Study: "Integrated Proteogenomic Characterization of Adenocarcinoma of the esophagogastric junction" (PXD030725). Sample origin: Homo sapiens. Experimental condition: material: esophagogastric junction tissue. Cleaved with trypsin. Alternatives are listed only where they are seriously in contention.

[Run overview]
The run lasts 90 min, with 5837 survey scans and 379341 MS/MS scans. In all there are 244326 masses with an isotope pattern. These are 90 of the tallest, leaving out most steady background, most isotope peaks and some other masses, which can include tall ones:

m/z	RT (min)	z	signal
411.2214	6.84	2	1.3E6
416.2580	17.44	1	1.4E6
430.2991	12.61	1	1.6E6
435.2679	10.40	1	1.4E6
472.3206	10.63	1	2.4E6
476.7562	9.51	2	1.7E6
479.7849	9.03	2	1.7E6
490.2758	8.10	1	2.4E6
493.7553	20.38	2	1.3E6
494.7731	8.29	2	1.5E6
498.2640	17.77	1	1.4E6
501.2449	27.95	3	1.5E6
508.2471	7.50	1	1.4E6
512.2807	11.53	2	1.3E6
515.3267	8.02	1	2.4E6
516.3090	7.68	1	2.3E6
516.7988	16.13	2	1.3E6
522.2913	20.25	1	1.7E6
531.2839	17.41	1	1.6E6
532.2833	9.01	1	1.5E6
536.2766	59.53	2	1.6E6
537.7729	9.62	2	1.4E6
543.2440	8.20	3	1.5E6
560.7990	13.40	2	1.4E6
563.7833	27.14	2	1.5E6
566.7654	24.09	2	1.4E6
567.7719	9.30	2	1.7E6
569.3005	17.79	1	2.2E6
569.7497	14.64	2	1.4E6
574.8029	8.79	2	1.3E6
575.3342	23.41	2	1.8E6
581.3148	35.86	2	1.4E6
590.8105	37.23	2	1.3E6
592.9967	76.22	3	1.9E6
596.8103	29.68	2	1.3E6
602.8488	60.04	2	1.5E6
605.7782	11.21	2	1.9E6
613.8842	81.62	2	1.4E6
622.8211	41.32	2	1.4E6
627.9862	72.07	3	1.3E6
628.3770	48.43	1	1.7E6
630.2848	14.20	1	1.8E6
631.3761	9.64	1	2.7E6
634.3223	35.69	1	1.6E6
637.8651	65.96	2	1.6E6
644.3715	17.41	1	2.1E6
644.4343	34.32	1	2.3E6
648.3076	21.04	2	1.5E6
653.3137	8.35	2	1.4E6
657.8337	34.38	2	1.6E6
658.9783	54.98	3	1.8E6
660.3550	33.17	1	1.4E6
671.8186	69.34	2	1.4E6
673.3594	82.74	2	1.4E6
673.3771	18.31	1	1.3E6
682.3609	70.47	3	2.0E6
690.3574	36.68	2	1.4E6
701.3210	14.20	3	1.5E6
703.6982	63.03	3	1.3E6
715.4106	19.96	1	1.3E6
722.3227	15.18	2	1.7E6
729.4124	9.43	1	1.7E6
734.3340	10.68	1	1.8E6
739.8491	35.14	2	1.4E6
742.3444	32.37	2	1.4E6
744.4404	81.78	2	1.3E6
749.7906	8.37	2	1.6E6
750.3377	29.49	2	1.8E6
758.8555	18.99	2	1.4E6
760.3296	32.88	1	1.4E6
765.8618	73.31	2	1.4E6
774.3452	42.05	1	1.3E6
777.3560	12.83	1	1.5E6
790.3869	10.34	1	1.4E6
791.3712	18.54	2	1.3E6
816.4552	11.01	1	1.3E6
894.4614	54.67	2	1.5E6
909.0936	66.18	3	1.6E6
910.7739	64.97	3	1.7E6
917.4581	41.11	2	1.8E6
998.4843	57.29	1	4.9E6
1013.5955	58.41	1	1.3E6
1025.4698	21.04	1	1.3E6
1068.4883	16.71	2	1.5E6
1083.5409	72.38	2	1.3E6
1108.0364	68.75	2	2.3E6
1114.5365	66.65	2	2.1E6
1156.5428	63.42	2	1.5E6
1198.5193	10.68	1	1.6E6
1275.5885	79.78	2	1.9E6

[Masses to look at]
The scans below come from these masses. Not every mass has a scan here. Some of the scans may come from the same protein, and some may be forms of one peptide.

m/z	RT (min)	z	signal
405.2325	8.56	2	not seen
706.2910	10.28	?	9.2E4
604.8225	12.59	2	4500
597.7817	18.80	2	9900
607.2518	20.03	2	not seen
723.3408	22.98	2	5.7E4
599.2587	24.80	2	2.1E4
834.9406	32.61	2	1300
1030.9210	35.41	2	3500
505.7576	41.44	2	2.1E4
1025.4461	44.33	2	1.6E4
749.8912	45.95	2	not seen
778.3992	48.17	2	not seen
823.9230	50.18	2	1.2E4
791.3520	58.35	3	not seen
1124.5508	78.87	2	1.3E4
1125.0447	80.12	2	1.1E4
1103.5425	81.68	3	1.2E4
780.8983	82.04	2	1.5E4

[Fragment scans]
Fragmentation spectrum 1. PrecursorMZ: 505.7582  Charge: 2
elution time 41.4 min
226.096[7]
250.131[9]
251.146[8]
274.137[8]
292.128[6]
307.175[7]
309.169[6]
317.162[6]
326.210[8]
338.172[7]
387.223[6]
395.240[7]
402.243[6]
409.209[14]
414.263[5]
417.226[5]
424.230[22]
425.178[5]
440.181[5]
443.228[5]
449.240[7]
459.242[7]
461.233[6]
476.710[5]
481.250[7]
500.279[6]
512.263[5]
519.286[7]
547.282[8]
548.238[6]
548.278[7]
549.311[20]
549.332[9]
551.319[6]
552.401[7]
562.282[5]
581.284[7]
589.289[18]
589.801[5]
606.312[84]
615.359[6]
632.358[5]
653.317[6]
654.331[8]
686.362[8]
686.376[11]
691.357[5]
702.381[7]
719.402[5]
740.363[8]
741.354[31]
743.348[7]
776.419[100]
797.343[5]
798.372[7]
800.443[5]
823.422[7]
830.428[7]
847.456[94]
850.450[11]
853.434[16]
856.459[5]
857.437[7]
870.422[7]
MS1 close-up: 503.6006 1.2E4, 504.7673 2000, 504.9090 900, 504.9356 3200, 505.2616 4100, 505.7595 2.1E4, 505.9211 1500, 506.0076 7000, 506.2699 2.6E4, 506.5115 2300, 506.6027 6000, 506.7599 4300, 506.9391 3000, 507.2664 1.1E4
Match: YAGIFHFR
Conf.: confident
Source protein: Calpain-6 (CAPN6, Q9Y6Q1)
Peak labels:
y6	776.419
y7	847.456
y4	606.312
y7(2+)	424.230
y4-NH3	589.289
y7-NH3	830.428
y3	459.242
b3	292.128
y5	719.402

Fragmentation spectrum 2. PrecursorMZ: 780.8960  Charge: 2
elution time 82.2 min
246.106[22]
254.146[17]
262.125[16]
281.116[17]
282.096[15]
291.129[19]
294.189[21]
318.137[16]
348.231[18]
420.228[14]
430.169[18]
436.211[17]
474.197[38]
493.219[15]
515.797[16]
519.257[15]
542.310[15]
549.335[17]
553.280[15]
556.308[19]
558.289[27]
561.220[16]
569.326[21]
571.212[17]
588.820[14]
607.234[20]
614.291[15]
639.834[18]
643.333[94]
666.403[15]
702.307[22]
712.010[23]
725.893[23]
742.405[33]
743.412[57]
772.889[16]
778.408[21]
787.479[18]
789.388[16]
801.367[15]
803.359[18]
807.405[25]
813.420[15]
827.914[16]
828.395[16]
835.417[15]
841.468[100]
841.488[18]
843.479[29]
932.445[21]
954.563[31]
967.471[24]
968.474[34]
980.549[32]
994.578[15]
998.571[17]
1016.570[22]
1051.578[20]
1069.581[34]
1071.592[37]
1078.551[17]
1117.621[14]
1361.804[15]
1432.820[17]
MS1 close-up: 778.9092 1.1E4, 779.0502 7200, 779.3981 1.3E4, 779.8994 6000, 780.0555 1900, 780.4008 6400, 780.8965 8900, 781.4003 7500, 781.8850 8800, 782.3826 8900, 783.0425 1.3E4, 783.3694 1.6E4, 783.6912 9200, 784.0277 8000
Match: ENTFDLVVSSLSLH
Conf.: fairly confident
Source protein: Arginine-hydroxylase NDUFAF5, mitochondrial (NDUFAF5, Q5TEU4)
Peak labels:
y8	841.468
y6	643.333
b4-H2O	474.197
y10	1069.581
y7	742.405
y9	954.563
b6-H2O	702.307
b5	607.234
y10-H2O	1051.578
y5	556.308
b7-H2O	801.367

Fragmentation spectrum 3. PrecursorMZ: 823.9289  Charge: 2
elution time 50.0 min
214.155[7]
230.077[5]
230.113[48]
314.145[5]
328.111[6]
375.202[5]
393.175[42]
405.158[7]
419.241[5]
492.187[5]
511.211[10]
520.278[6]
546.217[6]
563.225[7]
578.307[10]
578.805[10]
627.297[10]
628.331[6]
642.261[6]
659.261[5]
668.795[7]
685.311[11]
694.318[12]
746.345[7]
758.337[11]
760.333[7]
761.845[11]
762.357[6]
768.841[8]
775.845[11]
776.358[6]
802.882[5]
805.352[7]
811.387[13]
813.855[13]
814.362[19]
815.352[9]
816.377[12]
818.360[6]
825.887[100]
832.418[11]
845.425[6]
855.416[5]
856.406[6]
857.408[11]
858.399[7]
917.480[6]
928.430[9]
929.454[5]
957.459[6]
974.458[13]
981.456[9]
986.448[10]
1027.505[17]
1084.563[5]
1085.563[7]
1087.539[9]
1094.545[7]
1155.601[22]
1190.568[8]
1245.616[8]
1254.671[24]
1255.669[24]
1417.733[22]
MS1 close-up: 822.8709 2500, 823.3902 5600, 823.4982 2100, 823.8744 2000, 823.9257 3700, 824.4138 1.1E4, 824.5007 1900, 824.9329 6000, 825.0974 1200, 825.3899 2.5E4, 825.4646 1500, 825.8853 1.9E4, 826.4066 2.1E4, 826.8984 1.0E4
Match: VKPPEGYDVVAVYPN
Conf.: tentative
Source protein: PDZ and LIM domain protein 4 (PDLIM4, P50479), if the peptide is right
Peak labels:
y2	230.113
y3	393.175
b12 13C	1255.669
b12	1254.671
b11	1155.601
b13	1417.733
b11(2+) 13C	578.805
b11(2+)	578.307
b10 13C	1085.563
int(PPEGYD)	659.261
b10	1084.563

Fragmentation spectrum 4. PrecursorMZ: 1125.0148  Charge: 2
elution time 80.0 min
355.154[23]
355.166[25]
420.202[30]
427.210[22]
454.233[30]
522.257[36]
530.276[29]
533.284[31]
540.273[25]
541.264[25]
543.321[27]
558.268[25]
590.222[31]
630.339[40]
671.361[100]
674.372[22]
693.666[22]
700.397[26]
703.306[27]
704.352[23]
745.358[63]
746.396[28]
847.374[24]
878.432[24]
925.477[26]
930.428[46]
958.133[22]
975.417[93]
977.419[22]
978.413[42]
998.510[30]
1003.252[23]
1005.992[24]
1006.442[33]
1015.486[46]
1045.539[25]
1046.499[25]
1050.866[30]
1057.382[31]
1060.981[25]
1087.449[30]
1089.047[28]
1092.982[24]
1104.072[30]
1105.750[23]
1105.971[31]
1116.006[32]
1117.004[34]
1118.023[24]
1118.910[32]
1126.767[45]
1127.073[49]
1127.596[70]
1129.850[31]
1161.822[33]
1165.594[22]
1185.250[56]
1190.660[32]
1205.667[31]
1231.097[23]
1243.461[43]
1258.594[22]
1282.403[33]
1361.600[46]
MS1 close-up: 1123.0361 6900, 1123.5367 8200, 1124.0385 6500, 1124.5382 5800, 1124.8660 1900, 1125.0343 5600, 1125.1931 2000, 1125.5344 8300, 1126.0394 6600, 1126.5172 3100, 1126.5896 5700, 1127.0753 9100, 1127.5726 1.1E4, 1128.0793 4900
Match: ELESVLGC(+57.02)WTVDDDPLMNR
Conf.: fairly confident
Source protein: Calpain-6 (CAPN6, Q9Y6Q1)
Peak labels:
b6	671.361
y8	975.417
y6	745.358
y16-H2O(2+)	930.428
y11	1361.600
y5	630.339
precursor-H2O(2+)	1116.006
y4	533.284
y3	420.202
b5	558.268
b5-H2O	540.273

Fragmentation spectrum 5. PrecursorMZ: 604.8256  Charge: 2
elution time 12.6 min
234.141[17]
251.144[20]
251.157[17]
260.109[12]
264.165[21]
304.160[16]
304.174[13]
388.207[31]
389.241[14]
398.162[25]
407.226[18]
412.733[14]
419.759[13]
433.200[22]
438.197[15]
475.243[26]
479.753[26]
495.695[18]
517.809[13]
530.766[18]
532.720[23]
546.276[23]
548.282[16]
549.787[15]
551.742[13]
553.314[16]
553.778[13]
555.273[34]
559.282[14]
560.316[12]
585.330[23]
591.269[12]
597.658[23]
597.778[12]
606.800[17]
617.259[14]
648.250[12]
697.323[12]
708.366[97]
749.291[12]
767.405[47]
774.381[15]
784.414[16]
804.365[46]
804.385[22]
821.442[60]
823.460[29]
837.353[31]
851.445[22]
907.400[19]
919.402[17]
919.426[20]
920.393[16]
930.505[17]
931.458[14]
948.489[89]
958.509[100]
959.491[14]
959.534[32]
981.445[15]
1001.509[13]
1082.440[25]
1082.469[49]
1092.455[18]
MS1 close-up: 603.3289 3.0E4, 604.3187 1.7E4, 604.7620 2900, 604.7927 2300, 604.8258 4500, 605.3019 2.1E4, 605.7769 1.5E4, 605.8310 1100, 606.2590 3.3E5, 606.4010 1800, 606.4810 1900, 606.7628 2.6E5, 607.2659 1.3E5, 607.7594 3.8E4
Match: LHHLYIQER
Conf.: confident
Source protein: Calpain-6 (CAPN6, Q9Y6Q1)
Peak labels:
y7	958.509
y5	708.366
y6	821.442
b3	388.207
y7(2+)	479.753
b2	251.144
y2	304.160
y8(2+)	548.282

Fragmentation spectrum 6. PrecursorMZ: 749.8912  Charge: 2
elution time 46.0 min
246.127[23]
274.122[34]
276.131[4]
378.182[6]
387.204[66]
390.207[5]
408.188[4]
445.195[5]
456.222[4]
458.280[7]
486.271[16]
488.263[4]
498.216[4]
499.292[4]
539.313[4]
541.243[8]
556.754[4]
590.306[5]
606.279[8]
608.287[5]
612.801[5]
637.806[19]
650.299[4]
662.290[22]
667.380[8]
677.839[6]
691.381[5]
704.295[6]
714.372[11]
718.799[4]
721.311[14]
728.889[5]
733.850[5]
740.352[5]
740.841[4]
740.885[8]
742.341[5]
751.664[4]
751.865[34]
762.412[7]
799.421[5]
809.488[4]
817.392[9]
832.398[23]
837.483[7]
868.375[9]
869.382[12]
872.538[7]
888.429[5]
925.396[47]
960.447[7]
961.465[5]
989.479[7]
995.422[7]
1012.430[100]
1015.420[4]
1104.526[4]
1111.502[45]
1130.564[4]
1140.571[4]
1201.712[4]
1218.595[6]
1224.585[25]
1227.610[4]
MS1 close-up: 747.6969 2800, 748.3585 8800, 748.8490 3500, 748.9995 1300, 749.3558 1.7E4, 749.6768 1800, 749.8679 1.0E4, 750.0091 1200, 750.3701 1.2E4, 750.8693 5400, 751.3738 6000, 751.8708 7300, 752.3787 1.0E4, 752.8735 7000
Match: APLSGLQGLPEC(+57.02)TR
Conf.: tentative
Source protein: PDZ and LIM domain protein 4 (PDLIM4, P50479), if the peptide is right
Peak labels:
y7	832.398
y5	662.290
y13(2+)	714.372
b7	667.380
precursor-H2O(2+)	740.885
y8	960.447
b9	837.483
y7-NH3(2+)	408.188
b6	539.313
y10	1130.564
a9	809.488

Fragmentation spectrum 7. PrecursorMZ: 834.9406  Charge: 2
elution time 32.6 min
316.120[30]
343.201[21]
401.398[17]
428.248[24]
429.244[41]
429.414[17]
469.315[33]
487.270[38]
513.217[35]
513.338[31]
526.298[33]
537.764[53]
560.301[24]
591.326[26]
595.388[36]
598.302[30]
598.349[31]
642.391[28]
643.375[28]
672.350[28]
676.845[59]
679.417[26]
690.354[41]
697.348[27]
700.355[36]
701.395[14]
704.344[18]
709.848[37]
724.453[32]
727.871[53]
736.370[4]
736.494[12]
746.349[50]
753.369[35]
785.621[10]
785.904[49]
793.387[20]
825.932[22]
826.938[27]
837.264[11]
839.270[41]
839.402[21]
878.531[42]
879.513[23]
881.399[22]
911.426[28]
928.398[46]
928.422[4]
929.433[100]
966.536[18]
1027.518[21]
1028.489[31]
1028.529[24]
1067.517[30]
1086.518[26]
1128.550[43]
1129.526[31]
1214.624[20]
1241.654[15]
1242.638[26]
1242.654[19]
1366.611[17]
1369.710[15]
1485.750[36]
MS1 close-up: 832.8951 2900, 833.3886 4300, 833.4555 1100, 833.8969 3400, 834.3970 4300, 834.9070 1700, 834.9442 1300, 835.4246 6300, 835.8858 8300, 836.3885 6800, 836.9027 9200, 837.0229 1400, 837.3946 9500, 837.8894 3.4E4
Match: VVTQITVHSAEDLEK
Conf.: fairly confident
Source protein: Calpain-6 (CAPN6, Q9Y6Q1)
Peak labels:
y12-NH3(2+)	676.845
y10	1128.550
b14-NH3(2+)	753.369
y8-NH3	911.426
b6	642.391
y9 13C	1028.529
b4	428.248
precursor-H2O(2+)	825.932
y9	1027.518
y11 13C	1242.654
y6	704.344
y11	1241.654
y12	1369.710
y8	928.422

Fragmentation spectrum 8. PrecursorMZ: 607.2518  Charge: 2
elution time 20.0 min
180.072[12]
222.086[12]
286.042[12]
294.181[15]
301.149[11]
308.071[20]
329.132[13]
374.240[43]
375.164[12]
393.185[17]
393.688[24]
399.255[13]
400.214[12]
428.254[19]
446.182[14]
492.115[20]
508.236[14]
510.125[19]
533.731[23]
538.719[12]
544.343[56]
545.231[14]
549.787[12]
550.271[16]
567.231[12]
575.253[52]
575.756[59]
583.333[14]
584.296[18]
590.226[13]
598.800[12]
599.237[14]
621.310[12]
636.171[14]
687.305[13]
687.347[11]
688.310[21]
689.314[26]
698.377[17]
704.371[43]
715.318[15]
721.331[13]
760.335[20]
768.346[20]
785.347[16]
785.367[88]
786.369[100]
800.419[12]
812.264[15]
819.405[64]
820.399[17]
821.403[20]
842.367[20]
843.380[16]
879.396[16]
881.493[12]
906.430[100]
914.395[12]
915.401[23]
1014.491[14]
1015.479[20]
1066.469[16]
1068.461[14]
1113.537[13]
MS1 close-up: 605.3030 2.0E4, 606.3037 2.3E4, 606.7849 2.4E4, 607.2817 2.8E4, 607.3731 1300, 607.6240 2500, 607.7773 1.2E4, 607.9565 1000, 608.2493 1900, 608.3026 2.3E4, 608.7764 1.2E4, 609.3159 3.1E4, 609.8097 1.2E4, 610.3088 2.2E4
Match: M(+15.99)C(+57.02)SDC(+57.02)GLNLK
Conf.: confident
Source protein: PDZ and LIM domain protein 4 (PDLIM4, P50479)
Peak labels:
y8	906.430
y7	819.405
precursor-CH4SO(2+) 13C	575.756
y5	544.343
precursor-CH4SO(2+)	575.253
y3	374.240
y6	704.371
y9(2+)	533.731
b4-H2O	492.115
b2	308.071
b4	510.125
y9	1066.469
y6-NH3	687.347

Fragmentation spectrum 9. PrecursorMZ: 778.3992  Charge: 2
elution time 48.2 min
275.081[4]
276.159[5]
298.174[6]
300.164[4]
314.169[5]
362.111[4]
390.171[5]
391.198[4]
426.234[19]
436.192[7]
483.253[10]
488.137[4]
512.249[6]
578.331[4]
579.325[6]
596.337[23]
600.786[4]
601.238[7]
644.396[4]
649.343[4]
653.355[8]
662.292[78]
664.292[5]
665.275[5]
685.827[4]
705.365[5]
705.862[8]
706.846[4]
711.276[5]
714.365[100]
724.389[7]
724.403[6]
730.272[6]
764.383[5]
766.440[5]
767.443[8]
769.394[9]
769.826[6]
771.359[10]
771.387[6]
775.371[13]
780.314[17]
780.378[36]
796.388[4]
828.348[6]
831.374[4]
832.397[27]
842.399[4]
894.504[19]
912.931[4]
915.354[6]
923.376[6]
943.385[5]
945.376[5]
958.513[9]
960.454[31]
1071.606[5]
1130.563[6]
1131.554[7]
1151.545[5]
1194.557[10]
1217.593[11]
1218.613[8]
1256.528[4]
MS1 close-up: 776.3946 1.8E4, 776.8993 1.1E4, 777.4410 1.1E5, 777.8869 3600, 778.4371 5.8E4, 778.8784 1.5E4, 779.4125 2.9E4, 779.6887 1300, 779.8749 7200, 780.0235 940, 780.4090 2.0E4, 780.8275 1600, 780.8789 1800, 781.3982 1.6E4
Match: GAPLSGLQGLPEC(+57.02)TR
Conf.: confident
Source protein: PDZ and LIM domain protein 4 (PDLIM4, P50479)
Peak labels:
y13(2+)	714.365
y5	662.292
y8	960.454
y7	832.397
b7	596.337
b5	426.234
b10	894.504
y6	775.371
y11	1217.593
b6	483.253
precursor-H2O(2+)	769.394
y13-NH3(2+)	705.862
y3	436.192
y10	1130.563
b8	724.403
int(PLS)	298.174
y13-H2O(2+)	705.365
b9-NH3	764.383
b7-H2O	578.331
y11-NH3(2+)	600.786

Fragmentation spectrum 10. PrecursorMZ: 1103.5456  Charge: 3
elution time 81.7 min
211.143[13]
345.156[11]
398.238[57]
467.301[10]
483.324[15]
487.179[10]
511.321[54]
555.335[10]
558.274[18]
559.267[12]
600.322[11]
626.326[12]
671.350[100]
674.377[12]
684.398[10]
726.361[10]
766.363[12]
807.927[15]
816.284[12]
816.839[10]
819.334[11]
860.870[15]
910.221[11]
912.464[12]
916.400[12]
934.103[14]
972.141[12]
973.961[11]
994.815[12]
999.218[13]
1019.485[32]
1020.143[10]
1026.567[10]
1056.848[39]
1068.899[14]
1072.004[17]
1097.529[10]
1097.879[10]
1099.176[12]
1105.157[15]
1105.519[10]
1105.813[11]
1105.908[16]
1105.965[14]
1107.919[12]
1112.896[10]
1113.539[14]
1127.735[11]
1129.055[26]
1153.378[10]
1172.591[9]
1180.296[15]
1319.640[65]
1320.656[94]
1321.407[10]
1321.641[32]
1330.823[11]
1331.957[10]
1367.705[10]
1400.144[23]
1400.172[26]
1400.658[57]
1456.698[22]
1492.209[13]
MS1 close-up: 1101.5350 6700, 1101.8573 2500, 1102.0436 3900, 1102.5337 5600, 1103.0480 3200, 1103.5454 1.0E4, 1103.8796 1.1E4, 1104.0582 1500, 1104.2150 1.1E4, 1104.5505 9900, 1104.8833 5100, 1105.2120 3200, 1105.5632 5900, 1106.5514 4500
Match: no peptide assigned

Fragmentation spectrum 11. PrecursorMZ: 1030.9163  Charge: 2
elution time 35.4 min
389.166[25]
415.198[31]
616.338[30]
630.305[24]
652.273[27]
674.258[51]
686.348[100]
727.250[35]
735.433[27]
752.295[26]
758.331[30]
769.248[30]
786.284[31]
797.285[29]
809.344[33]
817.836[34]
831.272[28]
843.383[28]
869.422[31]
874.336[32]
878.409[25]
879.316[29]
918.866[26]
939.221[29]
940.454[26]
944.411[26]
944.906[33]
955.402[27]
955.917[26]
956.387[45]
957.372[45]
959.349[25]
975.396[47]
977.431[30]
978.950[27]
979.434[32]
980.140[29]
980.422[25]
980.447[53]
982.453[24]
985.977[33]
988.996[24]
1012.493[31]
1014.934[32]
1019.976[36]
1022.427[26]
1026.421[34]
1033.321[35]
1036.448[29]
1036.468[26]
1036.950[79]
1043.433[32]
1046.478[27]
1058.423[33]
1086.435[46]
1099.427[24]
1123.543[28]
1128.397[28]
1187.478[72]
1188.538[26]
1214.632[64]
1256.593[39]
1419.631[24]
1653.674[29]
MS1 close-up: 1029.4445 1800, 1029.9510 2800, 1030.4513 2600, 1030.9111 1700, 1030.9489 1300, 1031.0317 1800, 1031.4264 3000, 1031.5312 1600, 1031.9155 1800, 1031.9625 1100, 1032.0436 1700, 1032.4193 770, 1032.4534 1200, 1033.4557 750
Match: DSLDENEATMC(+57.02)QAYEER
Conf.: fairly confident
Source protein: Leucine zipper putative tumor suppressor 2 (LZTS2, Q9BRK4)
Peak labels:
y9	1187.478
b6	674.258
b9	975.396
y8	1086.435
b9-H2O	957.372
b8	874.336
y3-H2O	415.198
b7-NH3	786.284
y7	955.402

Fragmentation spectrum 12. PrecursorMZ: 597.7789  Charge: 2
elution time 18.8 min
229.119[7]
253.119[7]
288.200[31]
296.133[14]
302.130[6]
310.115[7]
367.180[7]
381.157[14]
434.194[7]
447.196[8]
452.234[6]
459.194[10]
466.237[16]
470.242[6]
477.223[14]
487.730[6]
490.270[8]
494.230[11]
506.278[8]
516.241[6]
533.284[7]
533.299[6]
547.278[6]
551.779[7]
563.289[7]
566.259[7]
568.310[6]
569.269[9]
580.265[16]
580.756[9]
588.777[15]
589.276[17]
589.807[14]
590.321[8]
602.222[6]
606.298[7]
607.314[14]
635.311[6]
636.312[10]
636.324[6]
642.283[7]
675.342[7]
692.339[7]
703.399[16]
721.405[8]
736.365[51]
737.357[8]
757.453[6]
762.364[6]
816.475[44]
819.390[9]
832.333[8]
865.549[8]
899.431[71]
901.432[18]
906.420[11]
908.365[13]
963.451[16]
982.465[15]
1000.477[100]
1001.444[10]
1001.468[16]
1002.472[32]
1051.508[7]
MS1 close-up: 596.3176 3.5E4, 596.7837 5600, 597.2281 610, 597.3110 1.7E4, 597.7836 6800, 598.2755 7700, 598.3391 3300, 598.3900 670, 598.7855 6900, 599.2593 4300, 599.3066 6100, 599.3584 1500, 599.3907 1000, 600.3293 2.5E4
Match: GHTYTMTDIR
Conf.: confident
Source protein: Calpain-6 (CAPN6, Q9Y6Q1)
Peak labels:
y8	1000.477
y7	899.431
y6	736.365
y2	288.200
precursor-NH3(2+)	589.276
precursor-H2O(2+)	588.777
y8-H2O	982.465
b3	296.133
b4	459.194
y9(2+)	569.269
y5	635.311

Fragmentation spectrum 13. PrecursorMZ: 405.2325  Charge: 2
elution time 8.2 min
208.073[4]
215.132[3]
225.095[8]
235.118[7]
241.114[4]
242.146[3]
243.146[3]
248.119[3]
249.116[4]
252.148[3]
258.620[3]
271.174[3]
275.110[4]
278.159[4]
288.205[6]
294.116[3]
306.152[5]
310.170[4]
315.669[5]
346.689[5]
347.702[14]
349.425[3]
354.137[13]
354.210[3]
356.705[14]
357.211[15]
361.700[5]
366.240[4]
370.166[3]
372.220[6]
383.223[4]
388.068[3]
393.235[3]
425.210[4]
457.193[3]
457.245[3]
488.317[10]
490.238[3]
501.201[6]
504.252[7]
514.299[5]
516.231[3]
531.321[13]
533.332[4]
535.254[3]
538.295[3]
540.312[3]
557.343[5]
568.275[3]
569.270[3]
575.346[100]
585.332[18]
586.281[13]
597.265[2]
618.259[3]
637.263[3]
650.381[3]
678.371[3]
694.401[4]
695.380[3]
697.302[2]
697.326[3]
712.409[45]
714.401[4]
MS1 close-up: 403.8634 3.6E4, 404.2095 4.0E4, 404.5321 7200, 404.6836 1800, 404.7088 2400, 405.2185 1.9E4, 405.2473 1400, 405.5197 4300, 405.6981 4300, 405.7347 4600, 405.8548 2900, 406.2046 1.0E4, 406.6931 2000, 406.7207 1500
Match: PHSVTLR
Conf.: fairly confident
Source protein: PDZ and LIM domain protein 4 (PDLIM4, P50479)
Peak labels:
y5	575.346
y6	712.409
y6-H2O(2+)	347.702
y6(2+)	356.705
y4	488.317
int(HS)	225.095
b2	235.118
b5-H2O	504.252
y2	288.205
y3-NH3	372.220
y5-H2O	557.343
int(HSVT)	425.210
y6-H2O	694.401
y2-NH3	271.174
y6-NH3	695.380

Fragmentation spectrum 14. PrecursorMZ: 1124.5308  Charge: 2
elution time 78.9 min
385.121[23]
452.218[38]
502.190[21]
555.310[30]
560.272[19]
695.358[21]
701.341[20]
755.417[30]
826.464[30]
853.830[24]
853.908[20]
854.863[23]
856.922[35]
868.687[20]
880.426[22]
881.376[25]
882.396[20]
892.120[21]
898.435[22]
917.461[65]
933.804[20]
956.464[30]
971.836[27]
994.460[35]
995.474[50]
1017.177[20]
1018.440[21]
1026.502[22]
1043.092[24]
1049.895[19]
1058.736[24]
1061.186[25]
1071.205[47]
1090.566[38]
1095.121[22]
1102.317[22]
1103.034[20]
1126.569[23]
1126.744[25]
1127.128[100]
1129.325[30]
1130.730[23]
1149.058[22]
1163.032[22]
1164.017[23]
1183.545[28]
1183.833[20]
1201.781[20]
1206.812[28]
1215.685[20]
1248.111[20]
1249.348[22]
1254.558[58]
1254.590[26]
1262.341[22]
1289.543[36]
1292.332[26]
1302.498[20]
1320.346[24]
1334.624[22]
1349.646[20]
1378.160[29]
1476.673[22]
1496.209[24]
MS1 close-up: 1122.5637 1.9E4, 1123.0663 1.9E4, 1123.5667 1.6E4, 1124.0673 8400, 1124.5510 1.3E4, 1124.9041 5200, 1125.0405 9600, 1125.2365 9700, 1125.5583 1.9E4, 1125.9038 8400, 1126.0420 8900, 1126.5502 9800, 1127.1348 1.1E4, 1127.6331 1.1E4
Match: LFC(+57.02)DPTFLPENDSLFYNR
Conf.: leaning
Source protein: Calpain-6 (CAPN6, Q9Y6Q1), if the peptide is right
Peak labels:
y3	452.218
y14(2+)	856.922
b8	994.460
y10	1254.590
b7	881.376
b11	1334.624
y5-NH3	695.358
y11-H2O	1349.646

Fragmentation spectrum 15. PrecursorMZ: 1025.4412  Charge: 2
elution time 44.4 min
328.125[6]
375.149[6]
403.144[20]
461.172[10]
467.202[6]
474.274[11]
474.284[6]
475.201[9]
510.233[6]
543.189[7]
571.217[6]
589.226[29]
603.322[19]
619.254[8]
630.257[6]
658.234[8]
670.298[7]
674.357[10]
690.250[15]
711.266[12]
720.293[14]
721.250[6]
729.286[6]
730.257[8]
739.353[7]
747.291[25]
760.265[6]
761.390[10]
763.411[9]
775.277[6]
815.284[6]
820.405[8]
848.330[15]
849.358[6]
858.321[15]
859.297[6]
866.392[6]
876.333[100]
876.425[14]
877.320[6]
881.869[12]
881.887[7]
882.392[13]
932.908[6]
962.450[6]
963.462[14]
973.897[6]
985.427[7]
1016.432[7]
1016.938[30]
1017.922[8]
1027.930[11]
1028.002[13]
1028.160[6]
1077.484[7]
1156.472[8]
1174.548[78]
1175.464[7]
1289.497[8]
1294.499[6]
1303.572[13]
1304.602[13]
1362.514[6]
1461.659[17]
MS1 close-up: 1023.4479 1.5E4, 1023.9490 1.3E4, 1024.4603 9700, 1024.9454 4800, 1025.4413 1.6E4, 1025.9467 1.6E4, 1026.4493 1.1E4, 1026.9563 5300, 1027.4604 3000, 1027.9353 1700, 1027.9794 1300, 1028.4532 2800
Match: WTGEDSAEPNSDSAEWIR
Conf.: confident
Source protein: Extracellular superoxide dismutase [Cu-Zn] (SOD3, P08294)
Peak labels:
b8	876.333
y10	1174.548
precursor-NH3(2+)	1016.938
b5	589.226
b7	747.291
int(TGED)	403.144
y4	603.322
y13	1461.659
b8-H2O	858.321
y8	963.462
y7	876.425
y16(2+) 13C	882.392
y11	1303.572
y6	761.390
y5	674.357
b12	1289.497
b6-H2O	658.234
b11-H2O	1156.472
y9	1077.484
y16(2+)	881.887
precursor-H2O(2+)	1016.432
b7-H2O	729.286
b5-H2O	571.217
y3	474.284

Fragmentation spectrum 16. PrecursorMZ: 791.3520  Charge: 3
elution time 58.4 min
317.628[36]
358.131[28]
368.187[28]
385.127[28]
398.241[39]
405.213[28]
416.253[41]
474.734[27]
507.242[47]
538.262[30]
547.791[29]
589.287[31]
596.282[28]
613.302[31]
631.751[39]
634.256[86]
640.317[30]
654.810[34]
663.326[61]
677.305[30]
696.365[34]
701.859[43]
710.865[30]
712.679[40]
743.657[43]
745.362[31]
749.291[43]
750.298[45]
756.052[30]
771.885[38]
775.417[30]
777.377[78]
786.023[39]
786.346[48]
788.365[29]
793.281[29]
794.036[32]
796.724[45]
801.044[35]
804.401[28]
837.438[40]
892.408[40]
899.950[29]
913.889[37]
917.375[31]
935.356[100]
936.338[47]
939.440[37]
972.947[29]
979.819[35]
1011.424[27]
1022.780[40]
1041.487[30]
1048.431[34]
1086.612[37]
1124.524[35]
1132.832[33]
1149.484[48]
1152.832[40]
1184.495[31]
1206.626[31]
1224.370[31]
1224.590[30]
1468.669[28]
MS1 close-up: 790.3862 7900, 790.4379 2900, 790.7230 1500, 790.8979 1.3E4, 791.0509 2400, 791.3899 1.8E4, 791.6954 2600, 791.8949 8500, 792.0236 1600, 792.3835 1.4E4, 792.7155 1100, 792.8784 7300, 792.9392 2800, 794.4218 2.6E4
Match: KFC(+57.02)DQFLGQVTLDADPSDC(+57.02)R
Conf.: fairly confident
Source protein: Calpain-6 (CAPN6, Q9Y6Q1)
Peak labels:
y8	935.356
y5	634.256
y10	1149.484
y6	749.291
b7	939.440
y5(2+)	317.628
b9	1124.524
y9	1048.431

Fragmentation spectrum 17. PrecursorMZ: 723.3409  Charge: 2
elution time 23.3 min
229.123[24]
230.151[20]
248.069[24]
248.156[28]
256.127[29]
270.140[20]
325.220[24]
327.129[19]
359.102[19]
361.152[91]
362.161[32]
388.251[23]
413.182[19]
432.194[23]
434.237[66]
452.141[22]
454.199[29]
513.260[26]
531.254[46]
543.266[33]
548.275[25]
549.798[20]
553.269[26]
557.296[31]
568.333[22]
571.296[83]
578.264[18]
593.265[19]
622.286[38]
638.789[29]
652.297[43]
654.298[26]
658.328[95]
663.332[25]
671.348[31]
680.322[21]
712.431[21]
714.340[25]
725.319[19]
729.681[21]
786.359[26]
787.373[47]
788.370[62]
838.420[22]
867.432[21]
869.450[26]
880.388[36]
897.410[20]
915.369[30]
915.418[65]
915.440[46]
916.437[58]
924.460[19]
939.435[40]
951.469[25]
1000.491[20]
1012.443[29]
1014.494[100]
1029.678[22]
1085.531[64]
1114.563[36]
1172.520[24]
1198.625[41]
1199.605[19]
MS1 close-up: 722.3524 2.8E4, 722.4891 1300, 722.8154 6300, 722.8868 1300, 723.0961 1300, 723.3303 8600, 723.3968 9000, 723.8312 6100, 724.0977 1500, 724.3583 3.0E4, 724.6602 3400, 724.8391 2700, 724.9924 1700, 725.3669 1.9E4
Match: SC(+57.02)LAVQESHWTK
Conf.: confident
Source protein: Calpain-6 (CAPN6, Q9Y6Q1)
Peak labels:
y8	1014.494
y5	658.328
b3	361.152
y4	571.296
y3	434.237
y9	1085.531
b7	788.370
y6	787.373
b5	531.254
y7	915.440
y10	1198.625
y9(2+)	543.266
b9	1012.443
y2	248.156
precursor-H2O(2+)	714.340
b2	248.069
b4	432.194
y2-H2O	230.151
y7-H2O	897.410

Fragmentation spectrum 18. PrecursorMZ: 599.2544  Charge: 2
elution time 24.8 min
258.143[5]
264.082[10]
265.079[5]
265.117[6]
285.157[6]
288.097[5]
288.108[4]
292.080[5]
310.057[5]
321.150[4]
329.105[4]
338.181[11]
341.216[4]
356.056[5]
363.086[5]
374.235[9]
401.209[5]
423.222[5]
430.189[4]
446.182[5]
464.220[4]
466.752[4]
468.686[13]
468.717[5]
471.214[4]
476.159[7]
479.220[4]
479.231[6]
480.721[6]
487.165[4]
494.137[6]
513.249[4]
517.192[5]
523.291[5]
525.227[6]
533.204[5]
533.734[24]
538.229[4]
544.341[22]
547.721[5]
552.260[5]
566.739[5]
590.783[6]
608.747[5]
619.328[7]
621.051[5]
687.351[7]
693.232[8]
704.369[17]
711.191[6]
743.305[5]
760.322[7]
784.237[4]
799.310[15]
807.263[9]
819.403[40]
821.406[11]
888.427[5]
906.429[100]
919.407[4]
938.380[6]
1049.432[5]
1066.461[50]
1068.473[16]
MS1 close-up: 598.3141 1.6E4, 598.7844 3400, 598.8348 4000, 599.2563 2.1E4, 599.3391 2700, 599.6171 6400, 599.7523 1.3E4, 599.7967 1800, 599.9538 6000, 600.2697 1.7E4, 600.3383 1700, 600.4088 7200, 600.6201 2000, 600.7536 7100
Relative to scan 8, this peptide measures about 15.99 Da lighter. Recurring here: scan 8's y3, y5, y6, y7, y8, y9 and y9(2+). Moved by the same mass: that scan's b2 to 292.080, b4 to 494.137.
Match: MC(+57.02)SDC(+57.02)GLNLK
Conf.: confident
Source protein: PDZ and LIM domain protein 4 (PDLIM4, P50479)
Peak labels:
y8	906.429
y9	1066.461
y7	819.403
y9(2+)	533.734
y5	544.341
y6	704.369
a2	264.082
y3	374.235
y6-NH3	687.351
b4	494.137
int(GLN)	285.157
b6	711.191
y9-NH3(2+)	525.227
b2	292.080
y8-H2O	888.427
y9-NH3	1049.432
int(LNL)	341.216

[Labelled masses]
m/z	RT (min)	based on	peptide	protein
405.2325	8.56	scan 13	PHSVTLR	PDLIM4
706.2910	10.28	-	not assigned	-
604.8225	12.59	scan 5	LHHLYIQER	CAPN6
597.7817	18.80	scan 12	GHTYTMTDIR	CAPN6
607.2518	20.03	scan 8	M(+15.99)C(+57.02)SDC(+57.02)GLNLK	PDLIM4
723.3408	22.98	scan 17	SC(+57.02)LAVQESHWTK	CAPN6
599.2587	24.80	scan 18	MC(+57.02)SDC(+57.02)GLNLK	PDLIM4
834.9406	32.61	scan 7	VVTQITVHSAEDLEK	CAPN6
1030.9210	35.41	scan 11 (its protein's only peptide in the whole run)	DSLDENEATMC(+57.02)QAYEER	LZTS2 (rests on one peptide)
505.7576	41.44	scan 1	YAGIFHFR	CAPN6
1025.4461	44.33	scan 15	WTGEDSAEPNSDSAEWIR	SOD3
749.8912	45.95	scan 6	APLSGLQGLPEC(+57.02)TR (only a guess)	PDLIM4, if the peptide is right
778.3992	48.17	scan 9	GAPLSGLQGLPEC(+57.02)TR	PDLIM4
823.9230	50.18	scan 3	VKPPEGYDVVAVYPN (uncertain)	PDLIM4, if the peptide is right
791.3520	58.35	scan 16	KFC(+57.02)DQFLGQVTLDADPSDC(+57.02)R	CAPN6
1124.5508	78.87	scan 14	LFC(+57.02)DPTFLPENDSLFYNR (uncertain)	CAPN6, if the peptide is right
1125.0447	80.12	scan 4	ELESVLGC(+57.02)WTVDDDPLMNR	CAPN6
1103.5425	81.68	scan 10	not assigned	-
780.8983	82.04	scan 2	ENTFDLVVSSLSLH	NDUFAF5

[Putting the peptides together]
- Scans 1, 4, 5, 7, 12, 16 and 17: 7 peptides of Calpain-6 (CAPN6, Q9Y6Q1). These scans cover residues 88-99, 117-124, 251-260, 352-370, 436-444, 516-530 and 587-606 of its 641 residues. Scan 14 may belong here too.
- Scans 8, 9, 13 and 18: 3 peptides of PDZ and LIM domain protein 4 (PDLIM4, P50479). These scans cover residues 2-8, 243-257 and 280-289 of its 330 residues. Scans 3 and 6 may belong here too.